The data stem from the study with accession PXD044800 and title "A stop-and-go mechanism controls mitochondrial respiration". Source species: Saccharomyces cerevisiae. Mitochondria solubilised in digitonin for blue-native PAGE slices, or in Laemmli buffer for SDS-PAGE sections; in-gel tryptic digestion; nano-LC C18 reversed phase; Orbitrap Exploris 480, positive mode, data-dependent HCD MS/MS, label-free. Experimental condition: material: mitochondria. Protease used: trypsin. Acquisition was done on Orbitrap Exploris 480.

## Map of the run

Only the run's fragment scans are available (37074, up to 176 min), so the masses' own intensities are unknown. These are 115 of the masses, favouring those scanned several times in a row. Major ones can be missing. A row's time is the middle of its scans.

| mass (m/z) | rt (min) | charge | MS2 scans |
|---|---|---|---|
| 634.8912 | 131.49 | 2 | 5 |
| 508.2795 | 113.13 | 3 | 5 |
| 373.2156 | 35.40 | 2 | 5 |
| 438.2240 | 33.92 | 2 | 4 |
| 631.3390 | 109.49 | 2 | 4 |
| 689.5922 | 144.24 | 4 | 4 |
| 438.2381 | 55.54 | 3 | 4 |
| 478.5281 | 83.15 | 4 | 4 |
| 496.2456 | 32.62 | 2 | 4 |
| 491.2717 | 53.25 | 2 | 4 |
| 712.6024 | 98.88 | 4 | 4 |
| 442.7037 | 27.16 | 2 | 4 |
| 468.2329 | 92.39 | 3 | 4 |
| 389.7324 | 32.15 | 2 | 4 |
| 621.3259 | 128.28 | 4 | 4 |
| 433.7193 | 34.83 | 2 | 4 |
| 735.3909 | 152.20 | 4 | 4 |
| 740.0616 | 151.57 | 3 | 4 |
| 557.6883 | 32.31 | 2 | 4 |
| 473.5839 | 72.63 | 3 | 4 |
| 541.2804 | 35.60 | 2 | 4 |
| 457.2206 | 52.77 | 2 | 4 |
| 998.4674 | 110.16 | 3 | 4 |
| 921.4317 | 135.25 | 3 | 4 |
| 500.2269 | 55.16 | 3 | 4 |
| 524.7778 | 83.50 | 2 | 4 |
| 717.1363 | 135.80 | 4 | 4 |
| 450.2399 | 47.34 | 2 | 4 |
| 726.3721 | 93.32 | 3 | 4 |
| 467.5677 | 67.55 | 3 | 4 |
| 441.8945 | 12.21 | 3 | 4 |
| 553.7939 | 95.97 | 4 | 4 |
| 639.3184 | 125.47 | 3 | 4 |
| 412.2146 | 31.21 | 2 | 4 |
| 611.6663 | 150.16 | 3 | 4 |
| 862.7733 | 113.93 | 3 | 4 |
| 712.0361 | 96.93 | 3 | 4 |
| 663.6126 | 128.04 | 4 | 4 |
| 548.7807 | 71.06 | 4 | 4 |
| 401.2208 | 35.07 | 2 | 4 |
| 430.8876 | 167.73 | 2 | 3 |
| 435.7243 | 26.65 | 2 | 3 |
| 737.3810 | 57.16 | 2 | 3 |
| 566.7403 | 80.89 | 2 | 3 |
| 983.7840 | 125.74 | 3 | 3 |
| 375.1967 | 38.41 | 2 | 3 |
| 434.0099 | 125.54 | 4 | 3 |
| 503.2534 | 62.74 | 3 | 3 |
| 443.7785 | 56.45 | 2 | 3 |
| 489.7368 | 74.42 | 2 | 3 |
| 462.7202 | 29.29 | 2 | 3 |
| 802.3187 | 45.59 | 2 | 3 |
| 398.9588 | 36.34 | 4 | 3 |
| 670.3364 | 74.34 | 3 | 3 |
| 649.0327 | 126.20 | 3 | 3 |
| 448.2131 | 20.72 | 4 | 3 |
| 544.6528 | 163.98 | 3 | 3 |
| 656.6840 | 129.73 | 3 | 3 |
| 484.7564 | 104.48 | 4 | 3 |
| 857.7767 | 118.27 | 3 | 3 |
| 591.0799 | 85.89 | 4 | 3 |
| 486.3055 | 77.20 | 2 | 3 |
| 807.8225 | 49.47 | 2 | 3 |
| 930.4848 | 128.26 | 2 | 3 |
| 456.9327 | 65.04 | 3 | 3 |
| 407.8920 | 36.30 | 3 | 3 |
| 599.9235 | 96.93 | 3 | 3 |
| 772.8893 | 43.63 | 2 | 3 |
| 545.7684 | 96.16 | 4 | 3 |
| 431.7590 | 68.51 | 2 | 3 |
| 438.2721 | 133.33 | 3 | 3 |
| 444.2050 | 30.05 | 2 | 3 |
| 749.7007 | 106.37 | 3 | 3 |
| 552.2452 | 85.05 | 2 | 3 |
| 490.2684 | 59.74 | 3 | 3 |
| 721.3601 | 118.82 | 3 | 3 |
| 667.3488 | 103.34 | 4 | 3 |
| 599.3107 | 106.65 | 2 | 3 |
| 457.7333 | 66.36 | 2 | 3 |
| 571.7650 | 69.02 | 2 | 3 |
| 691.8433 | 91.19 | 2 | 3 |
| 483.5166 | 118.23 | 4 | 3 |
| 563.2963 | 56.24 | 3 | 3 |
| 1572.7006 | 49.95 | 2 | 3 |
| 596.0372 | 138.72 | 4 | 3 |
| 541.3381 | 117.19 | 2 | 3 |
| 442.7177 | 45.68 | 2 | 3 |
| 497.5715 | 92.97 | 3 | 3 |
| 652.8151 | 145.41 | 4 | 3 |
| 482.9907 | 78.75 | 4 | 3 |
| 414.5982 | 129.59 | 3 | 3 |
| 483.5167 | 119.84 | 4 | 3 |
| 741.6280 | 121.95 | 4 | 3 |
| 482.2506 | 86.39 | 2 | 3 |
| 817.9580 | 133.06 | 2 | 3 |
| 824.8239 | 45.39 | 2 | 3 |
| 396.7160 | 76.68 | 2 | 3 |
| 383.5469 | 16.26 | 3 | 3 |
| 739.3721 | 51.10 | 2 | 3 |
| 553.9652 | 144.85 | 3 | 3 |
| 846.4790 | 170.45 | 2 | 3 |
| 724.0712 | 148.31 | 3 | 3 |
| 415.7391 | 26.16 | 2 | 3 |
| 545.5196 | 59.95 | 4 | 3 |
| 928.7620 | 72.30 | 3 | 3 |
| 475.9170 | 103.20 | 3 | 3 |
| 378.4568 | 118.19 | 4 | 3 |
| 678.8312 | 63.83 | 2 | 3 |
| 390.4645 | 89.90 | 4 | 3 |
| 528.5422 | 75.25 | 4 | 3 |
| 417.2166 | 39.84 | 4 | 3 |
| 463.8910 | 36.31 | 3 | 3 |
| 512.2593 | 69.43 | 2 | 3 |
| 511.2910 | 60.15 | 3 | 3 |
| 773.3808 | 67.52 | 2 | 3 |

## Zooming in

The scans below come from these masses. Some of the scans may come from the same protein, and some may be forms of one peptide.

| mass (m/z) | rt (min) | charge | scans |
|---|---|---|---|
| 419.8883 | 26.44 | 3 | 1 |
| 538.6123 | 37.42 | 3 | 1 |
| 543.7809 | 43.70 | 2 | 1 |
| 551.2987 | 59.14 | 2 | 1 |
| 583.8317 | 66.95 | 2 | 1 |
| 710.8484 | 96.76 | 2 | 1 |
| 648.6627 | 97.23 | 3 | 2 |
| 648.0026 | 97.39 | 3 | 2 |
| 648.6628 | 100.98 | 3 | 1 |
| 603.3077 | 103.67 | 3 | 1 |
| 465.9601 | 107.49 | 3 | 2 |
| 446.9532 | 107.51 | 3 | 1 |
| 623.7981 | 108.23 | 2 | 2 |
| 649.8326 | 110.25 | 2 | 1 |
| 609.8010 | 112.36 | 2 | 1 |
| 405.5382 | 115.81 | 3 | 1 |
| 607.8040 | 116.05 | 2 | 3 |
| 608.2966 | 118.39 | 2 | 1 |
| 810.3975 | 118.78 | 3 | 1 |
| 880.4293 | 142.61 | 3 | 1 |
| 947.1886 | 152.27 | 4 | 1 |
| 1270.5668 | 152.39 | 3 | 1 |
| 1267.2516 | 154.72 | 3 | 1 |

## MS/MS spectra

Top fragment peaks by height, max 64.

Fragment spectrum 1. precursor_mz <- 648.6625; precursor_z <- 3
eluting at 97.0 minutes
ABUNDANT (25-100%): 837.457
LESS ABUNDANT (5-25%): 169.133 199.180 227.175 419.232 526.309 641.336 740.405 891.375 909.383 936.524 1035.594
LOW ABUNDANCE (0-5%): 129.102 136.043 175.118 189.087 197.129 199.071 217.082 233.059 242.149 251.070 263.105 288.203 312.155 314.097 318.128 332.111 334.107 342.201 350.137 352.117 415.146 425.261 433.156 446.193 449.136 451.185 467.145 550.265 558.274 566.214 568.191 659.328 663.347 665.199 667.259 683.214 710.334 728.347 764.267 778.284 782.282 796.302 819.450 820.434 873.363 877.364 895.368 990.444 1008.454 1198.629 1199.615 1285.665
Top candidate: LLDTDTSM(+31.99)VVPVDTHIR
Probability correct: 0.90
Lower-ranked matches: nothing close
Protein: Cytochrome c oxidase subunit 2 (COX2, P00410)
Annotation: [(169.133, "int. VP-CO"), (175.118, "y1+"), (189.087, "int. TS"), (197.129, "int. VP"), (199.071, "int. DT-H2O"), (199.180, "a2+"), (217.082, "int. DT"), (227.175, "b2+"), (233.059, "int. SM(+31.99)-H2O"), (251.070, "int. SM(+31.99)"), (263.105, "int. M(+31.99)V"), (288.203, "y2+"), (312.155, "int. PVD"), (314.097, "int. DTD-H2O"), (318.128, "int. TDT"), (332.111, "int. DTD"), (334.107, "int. TSM(+31.99)-H2O"), (342.201, "b3+"), (350.137, "int. SM(+31.99)V"), (352.117, "int. TSM(+31.99)"), (419.232, "y7++"), (425.261, "y3+"), (433.156, "int. DTDT"), (451.185, "int. TSM(+31.99)V"), (467.145, "int. DTSM(+31.99)"), (526.309, "y4+"), (550.265, "int. PVDTH"), (558.274, "b5+"), (641.336, "y5+"), (659.328, "b6+"), (663.347, "int. PVDTHI"), (728.347, "b7-H2O+"), (740.405, "y6+"), (819.450, "y7-H2O+"), (820.434, "y7-NH3+"), (837.457, "y7+"), (891.375, "b8-H2O+"), (909.383, "b8+"), (936.524, "y8+"), (990.444, "b9-H2O+"), (1008.454, "b9+"), (1035.594, "y9+"), (1198.629, "y10+"), (1285.665, "y11+")]

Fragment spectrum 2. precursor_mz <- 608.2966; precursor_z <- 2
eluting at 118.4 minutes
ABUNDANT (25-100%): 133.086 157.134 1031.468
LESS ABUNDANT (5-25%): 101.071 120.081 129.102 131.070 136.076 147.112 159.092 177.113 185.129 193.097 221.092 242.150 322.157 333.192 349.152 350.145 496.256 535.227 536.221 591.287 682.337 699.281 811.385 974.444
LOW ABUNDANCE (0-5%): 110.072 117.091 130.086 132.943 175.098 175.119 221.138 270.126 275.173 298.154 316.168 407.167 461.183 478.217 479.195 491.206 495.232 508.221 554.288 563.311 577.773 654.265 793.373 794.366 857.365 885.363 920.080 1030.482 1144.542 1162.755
Top candidate: AIGYQ(+0.98)WYWK
Probability correct: 0.99
Lower-ranked matches: nothing close
Protein: Cytochrome c oxidase subunit 2 (COX2, P00410)
Annotation: [(129.102, "y1-H2O+"), (130.086, "y1-NH3+"), (136.076, "immonium Y"), (147.112, "y1+"), (157.134, "a2+"), (159.092, "immonium W"), (185.129, "b2+"), (193.097, "int. GY-CO"), (221.092, "int. GY"), (242.150, "b3+"), (316.168, "y2-NH3+"), (333.192, "y2+"), (479.195, "int. YQ(+0.98)W"), (496.256, "y3+"), (682.337, "y4+"), (811.385, "y5+"), (974.444, "y6+"), (1031.468, "y7+"), (1144.542, "y8+")]

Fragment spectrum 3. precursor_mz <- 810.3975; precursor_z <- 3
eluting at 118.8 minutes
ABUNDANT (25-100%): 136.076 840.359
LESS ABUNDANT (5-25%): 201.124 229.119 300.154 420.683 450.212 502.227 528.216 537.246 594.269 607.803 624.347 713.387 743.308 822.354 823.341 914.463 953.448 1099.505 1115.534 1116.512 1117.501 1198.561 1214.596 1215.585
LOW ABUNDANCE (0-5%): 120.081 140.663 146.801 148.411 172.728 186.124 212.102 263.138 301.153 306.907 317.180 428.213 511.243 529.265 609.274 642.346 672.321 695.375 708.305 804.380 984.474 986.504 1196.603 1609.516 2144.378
Top candidate: DIAQTLANSSNVVYLPSQHSGGGN
Probability correct: 0.99
Lower-ranked matches: nothing close
Protein: Prohibitin-1 (PHB1, P40961)
Annotation: [(136.076, "immonium Y"), (201.124, "a2+"), (229.119, "b2+"), (263.138, "int. VY"), (300.154, "b3+"), (301.153, "int. AQT"), (420.683, "y9++"), (428.213, "b4+"), (450.212, "int. PSQH"), (511.243, "b5-H2O+"), (528.216, "y6+"), (529.265, "b5+"), (537.246, "int. PSQHS"), (624.347, "b6-H2O+"), (642.346, "b6+"), (695.375, "b7-H2O+"), (713.387, "b7+"), (743.308, "y8+"), (804.380, "precursor-H2O+++"), (822.354, "y9-H2O+"), (823.341, "y9-NH3+"), (840.359, "y9+"), (914.463, "b9+"), (953.448, "y10+"), (984.474, "b10-NH3+"), (1115.534, "b11+"), (1116.512, "y11+"), (1196.603, "b12-H2O+"), (1198.561, "y12-NH3+"), (1214.596, "b12+"), (1215.585, "y12+")]

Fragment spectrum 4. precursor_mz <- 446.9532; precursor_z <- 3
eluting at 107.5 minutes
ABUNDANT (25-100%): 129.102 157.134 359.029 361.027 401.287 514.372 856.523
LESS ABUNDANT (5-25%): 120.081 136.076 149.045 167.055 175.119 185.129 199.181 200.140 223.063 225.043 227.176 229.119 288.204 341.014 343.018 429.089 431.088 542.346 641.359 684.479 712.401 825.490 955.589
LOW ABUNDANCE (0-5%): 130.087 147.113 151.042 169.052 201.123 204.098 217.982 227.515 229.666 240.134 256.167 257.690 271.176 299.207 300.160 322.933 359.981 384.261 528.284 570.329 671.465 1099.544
Top candidate: ALAKVGDGLLLIR
Probability correct: 0.99
Lower-ranked matches: nothing close
Protein: Prohibitin-1 (PHB1, P40961)
Annotation: [(157.134, "a2+"), (175.119, "y1+"), (185.129, "b2+"), (199.181, "int. LL-CO"), (200.140, "int. AK"), (227.176, "int. LL"), (256.167, "b3+"), (257.690, "y4++"), (271.176, "y2-NH3+"), (288.204, "y2+"), (299.207, "int. AKV"), (384.261, "b4+"), (401.287, "y3+"), (514.372, "y4+"), (542.346, "y10++"), (684.479, "y6+"), (712.401, "b8+"), (825.490, "b9+"), (856.523, "y8+"), (955.589, "y9+")]

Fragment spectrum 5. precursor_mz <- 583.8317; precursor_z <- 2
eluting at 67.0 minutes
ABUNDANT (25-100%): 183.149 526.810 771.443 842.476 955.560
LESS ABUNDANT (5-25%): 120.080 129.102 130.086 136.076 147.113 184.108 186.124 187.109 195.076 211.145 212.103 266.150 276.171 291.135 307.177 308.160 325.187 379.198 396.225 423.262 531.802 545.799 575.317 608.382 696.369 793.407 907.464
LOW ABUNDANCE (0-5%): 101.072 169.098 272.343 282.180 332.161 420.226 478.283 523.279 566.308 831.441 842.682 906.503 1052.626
Top candidate: NPIAYK(+57.02)YIK
Probability correct: 0.90
Lower-ranked matches: nothing close
Protein: Cytochrome c oxidase subunit 2 (COX2, P00410)
Annotation: [(129.102, "y1-H2O+"), (130.086, "y1-NH3+"), (136.076, "immonium Y"), (147.113, "y1+"), (183.149, "int. PI-CO"), (184.108, "a2+"), (195.076, "b2-NH3+"), (211.145, "int. PI"), (212.103, "b2+"), (282.180, "int. PIA"), (307.177, "b3-H2O+"), (308.160, "b3-NH3+"), (325.187, "b3+"), (379.198, "b4-NH3+"), (396.225, "b4+"), (420.226, "int. AYK(+57.02)"), (423.262, "y3+"), (478.283, "y7++"), (526.810, "y8++"), (575.317, "precursor-NH3++"), (608.382, "y4+"), (771.443, "y5+"), (842.476, "y6+"), (907.464, "b7+"), (955.560, "y7+"), (1052.626, "y8+")]

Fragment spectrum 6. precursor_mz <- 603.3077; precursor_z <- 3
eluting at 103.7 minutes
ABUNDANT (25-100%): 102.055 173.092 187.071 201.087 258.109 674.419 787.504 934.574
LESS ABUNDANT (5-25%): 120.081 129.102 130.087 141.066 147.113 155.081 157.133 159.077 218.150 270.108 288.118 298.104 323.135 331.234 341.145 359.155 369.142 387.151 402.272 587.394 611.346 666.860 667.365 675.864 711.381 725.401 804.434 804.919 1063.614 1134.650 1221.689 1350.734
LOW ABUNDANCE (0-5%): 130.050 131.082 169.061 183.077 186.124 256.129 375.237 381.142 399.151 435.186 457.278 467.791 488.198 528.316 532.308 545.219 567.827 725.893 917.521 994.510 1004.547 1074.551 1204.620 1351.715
Top candidate: AEGEAESAEFISK(+57.02)ALAK
Probability correct: 0.90
Lower-ranked matches: nothing close
Protein: Prohibitin-1 (PHB1, P40961)
Annotation: [(102.055, "immonium E"), (120.081, "immonium F"), (129.102, "y1-H2O+"), (130.087, "y1-NH3+"), (131.082, "int. SA-CO"), (141.066, "int. SA-H2O"), (147.113, "y1+"), (159.077, "int. SA"), (169.061, "int. EG-H2O"), (173.092, "a2+"), (183.077, "b2-H2O+"), (187.071, "int. EG"), (201.087, "b2+"), (218.150, "y2+"), (258.109, "b3+"), (270.108, "int. AES-H2O"), (288.118, "int. AES"), (331.234, "y3+"), (359.155, "a4+"), (369.142, "b4-H2O+"), (387.151, "b4+"), (402.272, "y4+"), (435.186, "int. SAEF"), (457.278, "int. ISK(+57.02)A"), (467.791, "y8++"), (532.308, "y9++"), (567.827, "y10++"), (587.394, "y5+"), (611.346, "y11++"), (666.860, "y12-H2O++"), (667.365, "y12-H2O++ isotope"), (674.419, "y6+"), (675.864, "y12++"), (711.381, "y13++"), (787.504, "y7+"), (934.574, "y8+"), (1063.614, "y9+"), (1134.650, "y10+"), (1221.689, "y11+"), (1350.734, "y12+")]

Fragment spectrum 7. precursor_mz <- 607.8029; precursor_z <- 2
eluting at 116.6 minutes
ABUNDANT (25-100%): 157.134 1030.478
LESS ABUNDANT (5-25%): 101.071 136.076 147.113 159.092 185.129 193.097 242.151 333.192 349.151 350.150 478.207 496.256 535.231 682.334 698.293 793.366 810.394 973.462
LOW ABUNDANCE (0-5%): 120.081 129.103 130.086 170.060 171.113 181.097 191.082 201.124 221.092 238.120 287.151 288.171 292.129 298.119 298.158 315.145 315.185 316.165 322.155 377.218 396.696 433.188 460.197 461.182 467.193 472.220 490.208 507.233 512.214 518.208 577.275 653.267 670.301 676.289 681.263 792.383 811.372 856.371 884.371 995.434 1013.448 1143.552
Compared with scan 2, the neutral mass is about 0.99 Da lighter. Recurring here: scan 2's b2+, b3+, y1+, y2+, y3+ and y4+. Moved by the same mass: that scan's y5+ to 810.394, y6+ to 973.462, y7+ to 1030.478.
Top candidate: AIGYQWYWK
Probability correct: 0.99
Lower-ranked matches: nothing close
Protein: Cytochrome c oxidase subunit 2 (COX2, P00410)
Annotation: [(101.071, "immonium Q"), (129.103, "y1-H2O+"), (130.086, "y1-NH3+"), (136.076, "immonium Y"), (147.113, "y1+"), (157.134, "a2+"), (159.092, "immonium W"), (171.113, "int. IG"), (185.129, "b2+"), (193.097, "int. GY-CO"), (221.092, "int. GY"), (242.151, "b3+"), (287.151, "int. QW-CO"), (292.129, "int. YQ"), (315.145, "int. QW"), (316.165, "y2-NH3+"), (322.155, "int. WY-CO"), (333.192, "y2+"), (349.151, "int. GYQ"), (350.150, "int. WY"), (478.207, "int. YQW"), (496.256, "y3+"), (507.233, "y7-NH3++"), (535.231, "int. GYQW"), (682.334, "y4+"), (793.366, "y5-NH3+"), (810.394, "y5+"), (973.462, "y6+"), (1013.448, "y7-NH3+"), (1030.478, "y7+")]

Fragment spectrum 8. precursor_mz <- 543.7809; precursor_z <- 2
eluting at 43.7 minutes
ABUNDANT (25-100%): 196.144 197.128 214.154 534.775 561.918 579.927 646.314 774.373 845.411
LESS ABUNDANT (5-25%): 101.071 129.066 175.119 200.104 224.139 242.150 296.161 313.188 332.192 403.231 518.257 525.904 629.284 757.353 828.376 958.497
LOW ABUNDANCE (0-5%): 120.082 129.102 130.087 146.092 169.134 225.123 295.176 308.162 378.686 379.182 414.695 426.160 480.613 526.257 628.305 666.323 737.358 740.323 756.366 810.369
Top candidate: QIAQQDAE(+14.02)R(+14.02)
Probability correct: 0.90
Lower-ranked matches: nothing close
Protein: Prohibitin-1 (PHB1, P40961)
Annotation: [(101.071, "a1+"), (200.104, "int. AQ"), (214.154, "a2+"), (224.139, "b2-H2O+"), (225.123, "b2-NH3+"), (242.150, "b2+"), (295.176, "b3-H2O+"), (296.161, "b3-NH3+"), (313.188, "b3+"), (332.192, "y2+"), (378.686, "y6-H2O++"), (379.182, "y6-NH3++"), (403.231, "y3+"), (414.695, "y7-NH3++"), (518.257, "y4+"), (534.775, "precursor-H2O++"), (628.305, "y5-H2O+"), (629.284, "y5-NH3+"), (646.314, "y5+"), (666.323, "b6-H2O+"), (737.358, "b7-H2O+"), (756.366, "y6-H2O+"), (757.353, "y6-NH3+"), (774.373, "y6+"), (828.376, "y7-NH3+"), (845.411, "y7+"), (958.497, "y8+")]

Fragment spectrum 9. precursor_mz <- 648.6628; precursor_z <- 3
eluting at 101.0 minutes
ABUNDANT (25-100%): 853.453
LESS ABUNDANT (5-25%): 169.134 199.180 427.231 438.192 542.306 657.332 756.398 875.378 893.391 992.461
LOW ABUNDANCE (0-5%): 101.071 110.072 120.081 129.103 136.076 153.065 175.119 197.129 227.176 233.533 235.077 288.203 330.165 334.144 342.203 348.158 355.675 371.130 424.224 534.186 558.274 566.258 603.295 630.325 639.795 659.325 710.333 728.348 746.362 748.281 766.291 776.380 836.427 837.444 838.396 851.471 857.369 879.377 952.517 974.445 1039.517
The same precursor as scan 1, but 4 min later. A modification may sit on another residue here, which would move the fragments between the two sites. Recurring here: scan 1's b2+, b3+, b5+, b6+, y1+ and y2+.
Top candidate: LLDTDTSM(+15.99)VVPVDTH(+15.99)IR
Probability correct: 0.75
Lower-ranked matches: nothing close
Protein: Cytochrome c oxidase subunit 2 (COX2, P00410), if the peptide is right
Annotation: [(110.072, "immonium H"), (169.134, "int. VP-CO"), (175.119, "y1+"), (197.129, "int. VP"), (199.180, "a2+"), (227.176, "b2+"), (235.077, "int. SM(+15.99)"), (288.203, "y2+"), (330.165, "int. LDT"), (334.144, "int. SM(+15.99)V"), (342.203, "b3+"), (427.231, "y7++"), (542.306, "y4+"), (558.274, "b5+"), (566.258, "int. PVDTH(+15.99)"), (657.332, "y5+"), (659.325, "b6+"), (728.348, "b7-H2O+"), (746.362, "b7+"), (756.398, "y6+"), (836.427, "y7-NH3+"), (853.453, "y7+"), (875.378, "b8-H2O+"), (893.391, "b8+"), (952.517, "y8+"), (974.445, "b9-H2O+"), (992.461, "b9+")]

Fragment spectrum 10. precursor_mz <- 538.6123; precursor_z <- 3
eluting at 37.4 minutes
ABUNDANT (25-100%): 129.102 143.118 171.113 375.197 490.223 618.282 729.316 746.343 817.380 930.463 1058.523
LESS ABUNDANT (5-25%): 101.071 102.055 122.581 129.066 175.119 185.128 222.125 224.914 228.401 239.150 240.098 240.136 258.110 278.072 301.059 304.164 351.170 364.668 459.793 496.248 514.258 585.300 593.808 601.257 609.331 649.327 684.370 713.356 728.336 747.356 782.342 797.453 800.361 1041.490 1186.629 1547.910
Top candidate: AVEQKQIAQQDAER
Probability correct: 0.99
Lower-ranked matches: nothing close
Protein: Prohibitin-1 (PHB1, P40961)
Annotation: [(101.071, "immonium Q"), (102.055, "immonium E"), (143.118, "a2+"), (171.113, "b2+"), (175.119, "y1+"), (185.128, "int. IA"), (240.098, "int. EQ-H2O"), (258.110, "int. EQ"), (304.164, "y2+"), (364.668, "y6-H2O++"), (375.197, "y3+"), (490.223, "y4+"), (514.258, "int. EQKQ"), (585.300, "y10-NH3++"), (593.808, "y10++"), (601.257, "y5-NH3+"), (618.282, "y5+"), (649.327, "y11-NH3++"), (684.370, "b6+"), (713.356, "y12-H2O++"), (728.336, "y6-H2O+"), (729.316, "y6-NH3+"), (746.343, "y6+"), (797.453, "b7+"), (800.361, "y7-NH3+"), (817.380, "y7+"), (930.463, "y8+"), (1041.490, "y9-NH3+"), (1058.523, "y9+"), (1186.629, "y10+")]

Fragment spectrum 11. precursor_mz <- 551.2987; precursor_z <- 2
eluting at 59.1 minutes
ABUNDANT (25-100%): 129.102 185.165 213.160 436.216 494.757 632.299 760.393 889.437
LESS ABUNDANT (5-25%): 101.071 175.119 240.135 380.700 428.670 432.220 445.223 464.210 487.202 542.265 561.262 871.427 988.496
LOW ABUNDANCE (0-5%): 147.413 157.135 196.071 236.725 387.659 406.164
Top candidate: LVEKAEQER
Probability correct: 0.99
Lower-ranked matches: nothing close
Protein: Prohibitin-1 (PHB1, P40961)
Annotation: [(101.071, "immonium Q"), (175.119, "y1+"), (185.165, "a2+"), (213.160, "b2+"), (380.700, "y6++"), (432.220, "y3+"), (436.216, "y7-H2O++"), (445.223, "y7++"), (494.757, "y8++"), (561.262, "y4+"), (632.299, "y5+"), (760.393, "y6+"), (871.427, "y7-H2O+"), (889.437, "y7+"), (988.496, "y8+")]

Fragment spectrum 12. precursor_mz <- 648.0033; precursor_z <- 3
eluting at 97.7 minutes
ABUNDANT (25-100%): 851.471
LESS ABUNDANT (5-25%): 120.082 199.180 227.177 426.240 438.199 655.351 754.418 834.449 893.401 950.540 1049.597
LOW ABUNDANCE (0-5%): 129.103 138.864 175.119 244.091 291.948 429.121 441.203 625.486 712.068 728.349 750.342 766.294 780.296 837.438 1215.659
Top candidate: no confident match

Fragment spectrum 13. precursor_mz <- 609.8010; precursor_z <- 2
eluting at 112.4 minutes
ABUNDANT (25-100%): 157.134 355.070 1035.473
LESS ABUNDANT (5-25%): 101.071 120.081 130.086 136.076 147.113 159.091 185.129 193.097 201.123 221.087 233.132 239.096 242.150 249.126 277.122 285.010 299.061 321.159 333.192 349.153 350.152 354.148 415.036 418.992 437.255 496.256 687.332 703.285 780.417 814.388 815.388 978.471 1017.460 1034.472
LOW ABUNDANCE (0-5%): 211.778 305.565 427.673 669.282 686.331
Compared with scan 7, the neutral mass is about 4.00 Da heavier. Shared peaks include scan 7's b2+, b3+, y1+, y2+ and y3+. Moved by the same mass: scan 7's y4+ to 686.331, y5+ to 814.388, y7+ to 1034.472.
Top candidate: AIGYQW(+3.99)YWK
Probability correct: 0.90
Lower-ranked matches: nothing close
Protein: Cytochrome c oxidase subunit 2 (COX2, P00410)
Annotation: [(101.071, "immonium Q"), (130.086, "y1-NH3+"), (136.076, "immonium Y"), (147.113, "y1+"), (157.134, "a2+"), (159.091, "immonium W"), (185.129, "b2+"), (242.150, "b3+"), (333.192, "y2+"), (349.153, "int. GYQ"), (350.152, "int. YW"), (496.256, "y3+"), (686.331, "y4+"), (814.388, "y5+"), (1034.472, "y7+")]

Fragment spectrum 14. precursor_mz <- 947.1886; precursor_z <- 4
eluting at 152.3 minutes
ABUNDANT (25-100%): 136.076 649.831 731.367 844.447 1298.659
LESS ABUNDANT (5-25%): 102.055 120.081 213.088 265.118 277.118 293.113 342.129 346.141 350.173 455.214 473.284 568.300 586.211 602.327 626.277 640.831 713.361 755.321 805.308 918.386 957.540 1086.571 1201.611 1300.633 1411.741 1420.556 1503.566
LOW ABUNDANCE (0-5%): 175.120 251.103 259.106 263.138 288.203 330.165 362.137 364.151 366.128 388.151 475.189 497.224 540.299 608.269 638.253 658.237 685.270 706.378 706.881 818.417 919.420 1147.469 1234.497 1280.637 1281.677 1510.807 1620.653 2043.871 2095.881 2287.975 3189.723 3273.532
Top candidate: YEYSDFINDSGETVEFESYVIPDELLEEGQLR
Probability correct: 0.99
Lower-ranked matches: nothing close
Protein: Cytochrome c oxidase subunit 2 (COX2, P00410)
Annotation: [(102.055, "immonium E"), (120.081, "immonium F"), (136.076, "immonium Y"), (175.120, "y1+"), (213.088, "int. PD"), (251.103, "int. YS"), (259.106, "int. EF-H2O"), (263.138, "int. YV"), (265.118, "a2+"), (277.118, "int. EF"), (288.203, "y2+"), (293.113, "b2+"), (330.165, "int. ETV"), (342.129, "int. PDE"), (346.141, "int. FES-H2O"), (350.173, "int. SYV"), (364.151, "int. FES"), (366.128, "int. YSD"), (455.214, "int. IPDE"), (473.284, "y4+"), (568.300, "int. PDELL"), (602.327, "y5+"), (640.831, "y11-H2O++"), (649.831, "y11++"), (658.237, "b5+"), (706.378, "y12++"), (706.881, "y12++ isotope"), (713.361, "y6-H2O+"), (731.367, "y6+"), (805.308, "b6+"), (844.447, "y7+"), (918.386, "b7+"), (957.540, "y8+"), (1086.571, "y9+"), (1147.469, "b9+"), (1201.611, "y10+"), (1234.497, "b10+"), (1280.637, "y11-H2O+"), (1298.659, "y11+"), (1411.741, "y12+"), (1420.556, "b12+"), (1503.566, "b13-H2O+"), (1510.807, "y13+"), (1620.653, "b14+")]

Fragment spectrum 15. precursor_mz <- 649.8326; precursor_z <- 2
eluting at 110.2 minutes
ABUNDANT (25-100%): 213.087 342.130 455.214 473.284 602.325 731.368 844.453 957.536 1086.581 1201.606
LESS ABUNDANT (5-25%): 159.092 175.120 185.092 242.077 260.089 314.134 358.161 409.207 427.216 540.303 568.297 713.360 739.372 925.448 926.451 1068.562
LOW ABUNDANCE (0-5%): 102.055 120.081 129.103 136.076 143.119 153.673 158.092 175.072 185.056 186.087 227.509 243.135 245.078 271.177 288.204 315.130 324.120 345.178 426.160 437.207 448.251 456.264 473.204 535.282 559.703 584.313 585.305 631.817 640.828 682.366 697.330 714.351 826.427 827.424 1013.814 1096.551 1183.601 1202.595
Compared with scan 14, the neutral mass is about 2487.07 Da lighter. Recurring here: scan 14's y2+, y4+, y5+, y6+, y7+, y8+, y9+ and y10+.
Top candidate: PDELLEEGQLR
Probability correct: 0.99
Lower-ranked matches: nothing close
Protein: Cytochrome c oxidase subunit 2 (COX2, P00410)
Annotation: [(102.055, "immonium E"), (158.092, "y1-NH3+"), (175.120, "y1+"), (185.092, "a2+"), (186.087, "int. GQ"), (213.087, "b2+"), (243.135, "int. EL"), (245.078, "int. DE"), (271.177, "y2-NH3+"), (288.204, "y2+"), (314.134, "a3+"), (315.130, "int. EGQ"), (324.120, "b3-H2O+"), (342.130, "b3+"), (358.161, "int. DEL"), (427.216, "a4+"), (437.207, "b4-H2O+"), (455.214, "b4+"), (473.284, "y4+"), (535.282, "y9-NH3++"), (540.303, "a5+"), (568.297, "b5+"), (584.313, "y5-H2O+"), (585.305, "y5-NH3+"), (602.325, "y5+"), (640.828, "precursor-H2O++"), (713.360, "y6-H2O+"), (731.368, "y6+"), (827.424, "y7-NH3+"), (844.453, "y7+"), (957.536, "y8+"), (1068.562, "y9-H2O+"), (1086.581, "y9+"), (1183.601, "y10-H2O+"), (1201.606, "y10+")]

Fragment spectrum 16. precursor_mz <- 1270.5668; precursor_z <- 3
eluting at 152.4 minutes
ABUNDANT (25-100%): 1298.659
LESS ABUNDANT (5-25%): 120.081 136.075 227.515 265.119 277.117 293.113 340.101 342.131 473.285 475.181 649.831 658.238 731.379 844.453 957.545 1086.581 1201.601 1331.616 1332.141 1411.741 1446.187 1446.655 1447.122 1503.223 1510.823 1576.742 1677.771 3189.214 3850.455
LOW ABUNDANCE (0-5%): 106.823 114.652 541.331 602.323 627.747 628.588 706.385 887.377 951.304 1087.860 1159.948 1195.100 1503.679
Compared with scan 14, the neutral mass is about 23.95 Da heavier. The peaks in common include scan 14's y8+, y9+, y10+, y11+, y11++, y12+, y12++ and y13+.
Top candidate: YEYSDFINDSGETVEFESYVIPDELLEEGQLR plus an aluminium ion in place of three protons (+23.958 Da), site not determined
Probability correct: 0.90
Lower-ranked matches: nothing close
Protein: Cytochrome c oxidase subunit 2 (COX2, P00410)
Annotation: [(120.081, "immonium F"), (136.075, "immonium Y"), (265.119, "a2+"), (277.117, "int. EF"), (293.113, "b2+"), (342.131, "int. PDE"), (473.285, "y4+"), (602.323, "y5+"), (649.831, "y11++"), (658.238, "b5+"), (706.385, "y12++"), (731.379, "y6+"), (844.453, "y7+"), (957.545, "y8+"), (1086.581, "y9+"), (1201.601, "y10+"), (1298.659, "y11+"), (1332.141, "y23++"), (1411.741, "y12+"), (1446.655, "y25++"), (1503.223, "y26++"), (1510.823, "y13+"), (1576.742, "y27++"), (1677.771, "y29++")]

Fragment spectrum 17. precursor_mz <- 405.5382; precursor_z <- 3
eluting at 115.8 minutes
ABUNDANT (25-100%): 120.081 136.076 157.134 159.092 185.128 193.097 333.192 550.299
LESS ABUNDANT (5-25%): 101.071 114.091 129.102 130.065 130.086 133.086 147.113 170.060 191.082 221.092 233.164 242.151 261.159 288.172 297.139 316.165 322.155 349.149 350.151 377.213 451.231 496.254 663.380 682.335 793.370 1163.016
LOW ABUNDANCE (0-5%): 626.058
The same neutral mass as scan 7, in a different charge state. Recurring here: that scan's b2+, b3+, y1+, y2+, y3+ and y4+.
Top candidate: AIGYQWYWK
Probability correct: 0.99
Lower-ranked matches: nothing close
Protein: Cytochrome c oxidase subunit 2 (COX2, P00410)
Annotation: [(101.071, "immonium Q"), (129.102, "y1-H2O+"), (130.086, "y1-NH3+"), (136.076, "immonium Y"), (147.113, "y1+"), (157.134, "a2+"), (159.092, "immonium W"), (185.128, "b2+"), (193.097, "int. GY-CO"), (221.092, "int. GY"), (242.151, "b3+"), (316.165, "y2-NH3+"), (322.155, "int. WY-CO"), (333.192, "y2+"), (349.149, "int. GYQ"), (350.151, "int. WY"), (496.254, "y3+"), (682.335, "y4+"), (793.370, "y5-NH3+")]

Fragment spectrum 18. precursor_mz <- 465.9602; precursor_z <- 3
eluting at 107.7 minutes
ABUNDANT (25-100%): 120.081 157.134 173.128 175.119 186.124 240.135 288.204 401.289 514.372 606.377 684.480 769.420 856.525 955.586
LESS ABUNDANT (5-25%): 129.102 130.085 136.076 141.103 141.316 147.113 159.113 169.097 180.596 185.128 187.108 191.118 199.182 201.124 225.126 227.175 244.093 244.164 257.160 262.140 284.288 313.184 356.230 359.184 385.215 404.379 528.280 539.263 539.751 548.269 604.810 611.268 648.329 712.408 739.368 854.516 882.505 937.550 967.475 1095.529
Compared with scan 4, this peptide measures about 57.02 Da heavier. Recurring here: scan 4's b2+, y1+, y2+, y3+, y4+, y6+, y8+ and y9+. Shifted by that mass: that scan's b8+ to 769.420, b9+ to 882.505.
Top candidate: ALAK(+57.02)VGDGLLLIR
Probability correct: 0.70
Lower-ranked matches: nothing close
Protein: Prohibitin-1 (PHB1, P40961), if the peptide is right
Annotation: [(157.134, "a2+"), (175.119, "y1+"), (185.128, "b2+"), (199.182, "int. LL-CO"), (227.175, "int. LL"), (257.160, "int. AK(+57.02)"), (288.204, "y2+"), (356.230, "int. AK(+57.02)V"), (385.215, "b8++"), (401.289, "y3+"), (514.372, "y4+"), (606.377, "y11++"), (684.480, "y6+"), (769.420, "b8+"), (856.525, "y8+"), (882.505, "b9+"), (955.586, "y9+")]

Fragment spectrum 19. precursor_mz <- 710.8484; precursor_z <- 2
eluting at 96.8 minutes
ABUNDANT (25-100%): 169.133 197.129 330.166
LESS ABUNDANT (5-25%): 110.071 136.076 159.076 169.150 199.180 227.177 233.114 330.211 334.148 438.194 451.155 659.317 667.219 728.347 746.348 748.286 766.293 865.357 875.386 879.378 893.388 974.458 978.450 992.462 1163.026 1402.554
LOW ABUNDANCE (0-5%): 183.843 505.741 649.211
Top candidate: LLDTDTSM(+15.99)VVPVD
Probability correct: 0.99
Lower-ranked matches: nothing close
Protein: Cytochrome c oxidase subunit 2 (COX2, P00410)
Annotation: [(169.133, "int. VP-CO"), (197.129, "int. VP"), (199.180, "a2+"), (227.177, "b2+"), (233.114, "y2+"), (330.166, "y3+"), (659.317, "b6+"), (728.347, "b7-H2O+"), (746.348, "b7+"), (875.386, "b8-H2O+"), (893.388, "b8+"), (974.458, "b9-H2O+"), (978.450, "y9+"), (992.462, "b9+")]

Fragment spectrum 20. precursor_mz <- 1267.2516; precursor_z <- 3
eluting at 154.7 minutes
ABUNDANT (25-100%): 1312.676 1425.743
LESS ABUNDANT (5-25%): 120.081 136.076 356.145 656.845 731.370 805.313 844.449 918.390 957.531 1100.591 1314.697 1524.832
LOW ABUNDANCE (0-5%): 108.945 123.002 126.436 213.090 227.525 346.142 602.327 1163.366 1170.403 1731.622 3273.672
Top candidate: YEYSDFINDSGETVEFESYVIPDE(+14.02)LLEEGQLR
Probability correct: 0.40
Lower-ranked matches: nothing close
Protein: Cytochrome c oxidase subunit 2 (COX2, P00410), if the peptide is right
Annotation: [(120.081, "immonium F"), (136.076, "immonium Y"), (356.145, "int. PDE(+14.02)"), (602.327, "y5+"), (656.845, "y11++"), (731.370, "y6+"), (805.313, "b6+"), (844.449, "y7+"), (918.390, "b7+"), (957.531, "y8+"), (1100.591, "y9+"), (1312.676, "y11+"), (1425.743, "y12+"), (1524.832, "y13+")]

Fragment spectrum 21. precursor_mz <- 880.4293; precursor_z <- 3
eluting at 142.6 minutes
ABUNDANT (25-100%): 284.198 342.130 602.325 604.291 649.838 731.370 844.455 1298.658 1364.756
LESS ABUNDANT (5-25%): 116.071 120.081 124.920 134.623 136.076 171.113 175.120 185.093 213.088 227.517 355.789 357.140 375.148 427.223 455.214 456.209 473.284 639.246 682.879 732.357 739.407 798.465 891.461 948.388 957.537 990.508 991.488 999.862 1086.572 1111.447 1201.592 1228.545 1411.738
Relative to scan 14, the neutral mass is about 1146.46 Da lighter. Recurring here: scan 14's y6+, y7+, y8+, y9+, y10+, y11+, y11++ and y12+.
Top candidate: SGETVEFESYVIPDELLEEGQLR
Probability correct: 0.99
Lower-ranked matches: nothing close
Protein: Cytochrome c oxidase subunit 2 (COX2, P00410)
Annotation: [(120.081, "immonium F"), (136.076, "immonium Y"), (175.120, "y1+"), (185.093, "int. PD-CO"), (213.088, "int. PD"), (342.130, "int. PDE"), (357.140, "b4-H2O+"), (375.148, "b4+"), (455.214, "int. IPDE"), (456.209, "b5-H2O+"), (473.284, "y4+"), (602.325, "y5+"), (649.838, "y11++"), (731.370, "y6+"), (844.455, "y7+"), (948.388, "b9-H2O+"), (957.537, "y8+"), (1086.572, "y9+"), (1111.447, "b10-H2O+"), (1201.592, "y10+"), (1228.545, "b11+"), (1298.658, "y11+"), (1411.738, "y12+")]

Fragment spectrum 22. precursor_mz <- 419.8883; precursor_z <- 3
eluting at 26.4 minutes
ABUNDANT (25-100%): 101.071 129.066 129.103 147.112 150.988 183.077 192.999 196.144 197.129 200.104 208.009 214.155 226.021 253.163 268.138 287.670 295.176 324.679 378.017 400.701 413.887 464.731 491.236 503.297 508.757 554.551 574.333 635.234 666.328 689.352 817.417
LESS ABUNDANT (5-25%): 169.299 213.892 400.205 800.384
Against scan 8, the neutral mass is about 171.10 Da heavier. Shifted by that mass: scan 8's y2+ to 503.297 (y4+ here), y3+ to 574.333 (y5+ here), y4+ to 689.352 (y6+ here), y5+ to 817.417 (y7+ here).
Top candidate: QIAQQDAERAK
Probability correct: 0.99
Lower-ranked matches: nothing close
Protein: Prohibitin-1 (PHB1, P40961)
Annotation: [(101.071, "a1+"), (129.103, "y1-H2O+"), (147.112, "y1+"), (200.104, "int. AQ"), (214.155, "a2+"), (287.670, "y5++"), (295.176, "b3-H2O+"), (400.205, "y7-H2O++"), (400.701, "y7-NH3++"), (413.887, "precursor-H2O+++"), (464.731, "y8-NH3++"), (503.297, "y4+"), (508.757, "y9++"), (574.333, "y5+"), (666.328, "b6-H2O+"), (689.352, "y6+"), (800.384, "y7-NH3+"), (817.417, "y7+")]

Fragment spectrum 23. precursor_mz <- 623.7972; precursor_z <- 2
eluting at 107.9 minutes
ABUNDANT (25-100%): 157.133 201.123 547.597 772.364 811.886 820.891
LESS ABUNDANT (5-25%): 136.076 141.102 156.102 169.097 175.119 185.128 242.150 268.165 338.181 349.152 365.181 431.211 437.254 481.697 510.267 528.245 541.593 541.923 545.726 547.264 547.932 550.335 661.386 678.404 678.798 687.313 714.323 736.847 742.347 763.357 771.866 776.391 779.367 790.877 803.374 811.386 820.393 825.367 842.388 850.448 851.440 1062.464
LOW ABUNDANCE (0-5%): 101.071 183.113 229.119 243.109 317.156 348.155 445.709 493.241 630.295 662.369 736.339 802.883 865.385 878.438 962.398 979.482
Against scan 17, this peptide measures about 31.99 Da heavier. The peaks in common include scan 17's b2+ and b3+. Moved by the same mass: scan 17's y2+ to 365.181, y3+ to 528.245, y4+ to 714.323.
Top candidate: AIGYQWYW(+31.99)K
Probability correct: 0.75
Lower-ranked matches: nothing close
Protein: Cytochrome c oxidase subunit 2 (COX2, P00410), if the peptide is right
Annotation: [(101.071, "immonium Q"), (136.076, "immonium Y"), (157.133, "a2+"), (185.128, "b2+"), (242.150, "b3+"), (348.155, "y2-NH3+"), (349.152, "y4-NH3++"), (365.181, "y2+"), (528.245, "y3+"), (714.323, "y4+"), (842.388, "y5+"), (865.385, "b7-NH3+"), (1062.464, "y7+")]

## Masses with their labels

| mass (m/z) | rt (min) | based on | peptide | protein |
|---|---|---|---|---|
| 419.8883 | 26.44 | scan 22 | QIAQQDAERAK | PHB1 |
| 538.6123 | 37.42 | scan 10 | AVEQKQIAQQDAER | PHB1 |
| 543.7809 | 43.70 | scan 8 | QIAQQDAE(+14.02)R(+14.02) | PHB1 |
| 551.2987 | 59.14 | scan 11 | LVEKAEQER | PHB1 |
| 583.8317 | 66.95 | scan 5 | NPIAYK(+57.02)YIK | COX2 |
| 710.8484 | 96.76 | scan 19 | LLDTDTSM(+15.99)VVPVD | COX2 |
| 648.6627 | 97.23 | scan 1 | LLDTDTSM(+31.99)VVPVDTHIR | COX2 |
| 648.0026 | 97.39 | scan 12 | not assigned | - |
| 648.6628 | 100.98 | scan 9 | LLDTDTSM(+15.99)VVPVDTH(+15.99)IR (uncertain) | COX2, if the peptide is right |
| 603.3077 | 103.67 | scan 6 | AEGEAESAEFISK(+57.02)ALAK | PHB1 |
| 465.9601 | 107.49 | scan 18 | ALAK(+57.02)VGDGLLLIR (uncertain) | PHB1, if the peptide is right |
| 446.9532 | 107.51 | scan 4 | ALAKVGDGLLLIR | PHB1 |
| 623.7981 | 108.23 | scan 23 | AIGYQWYW(+31.99)K (uncertain) | COX2, if the peptide is right |
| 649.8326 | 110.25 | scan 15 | PDELLEEGQLR | COX2 |
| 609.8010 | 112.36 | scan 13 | AIGYQW(+3.99)YWK | COX2 |
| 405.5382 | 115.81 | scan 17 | AIGYQWYWK | COX2 |
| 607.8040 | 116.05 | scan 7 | AIGYQWYWK | COX2 |
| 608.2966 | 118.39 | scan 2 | AIGYQ(+0.98)WYWK | COX2 |
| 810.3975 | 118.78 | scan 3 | DIAQTLANSSNVVYLPSQHSGGGN | PHB1 |
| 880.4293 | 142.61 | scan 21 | SGETVEFESYVIPDELLEEGQLR | COX2 |
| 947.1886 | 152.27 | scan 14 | YEYSDFINDSGETVEFESYVIPDELLEEGQLR | COX2 |
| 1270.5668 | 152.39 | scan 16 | YEYSDFINDSGETVEFESYVIPDELLEEGQLR and an aluminium ion in place of three protons (+23.958 Da), position not fixed by the fragments | COX2 |
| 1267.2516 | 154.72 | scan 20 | YEYSDFINDSGETVEFESYVIPDE(+14.02)LLEEGQLR (only a guess) | COX2, if the peptide is right |

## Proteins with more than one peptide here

- Scans 1, 2, 5, 7, 13, 14, 15, 16, 17, 19 and 21: 7 peptides of Cytochrome c oxidase subunit 2 (COX2, P00410). These scans cover residues 68-76 and 119-176 of its 251 residues. Scans 9, 20 and 23 may belong here too.
- Scans 3, 4, 6, 8, 10, 11 and 22: 7 peptides of Prohibitin-1 (PHB1, P40961). These scans cover residues 184-199, 201-209, 216-241 and 248-271 of its 287 residues. Scan 18 may belong here too.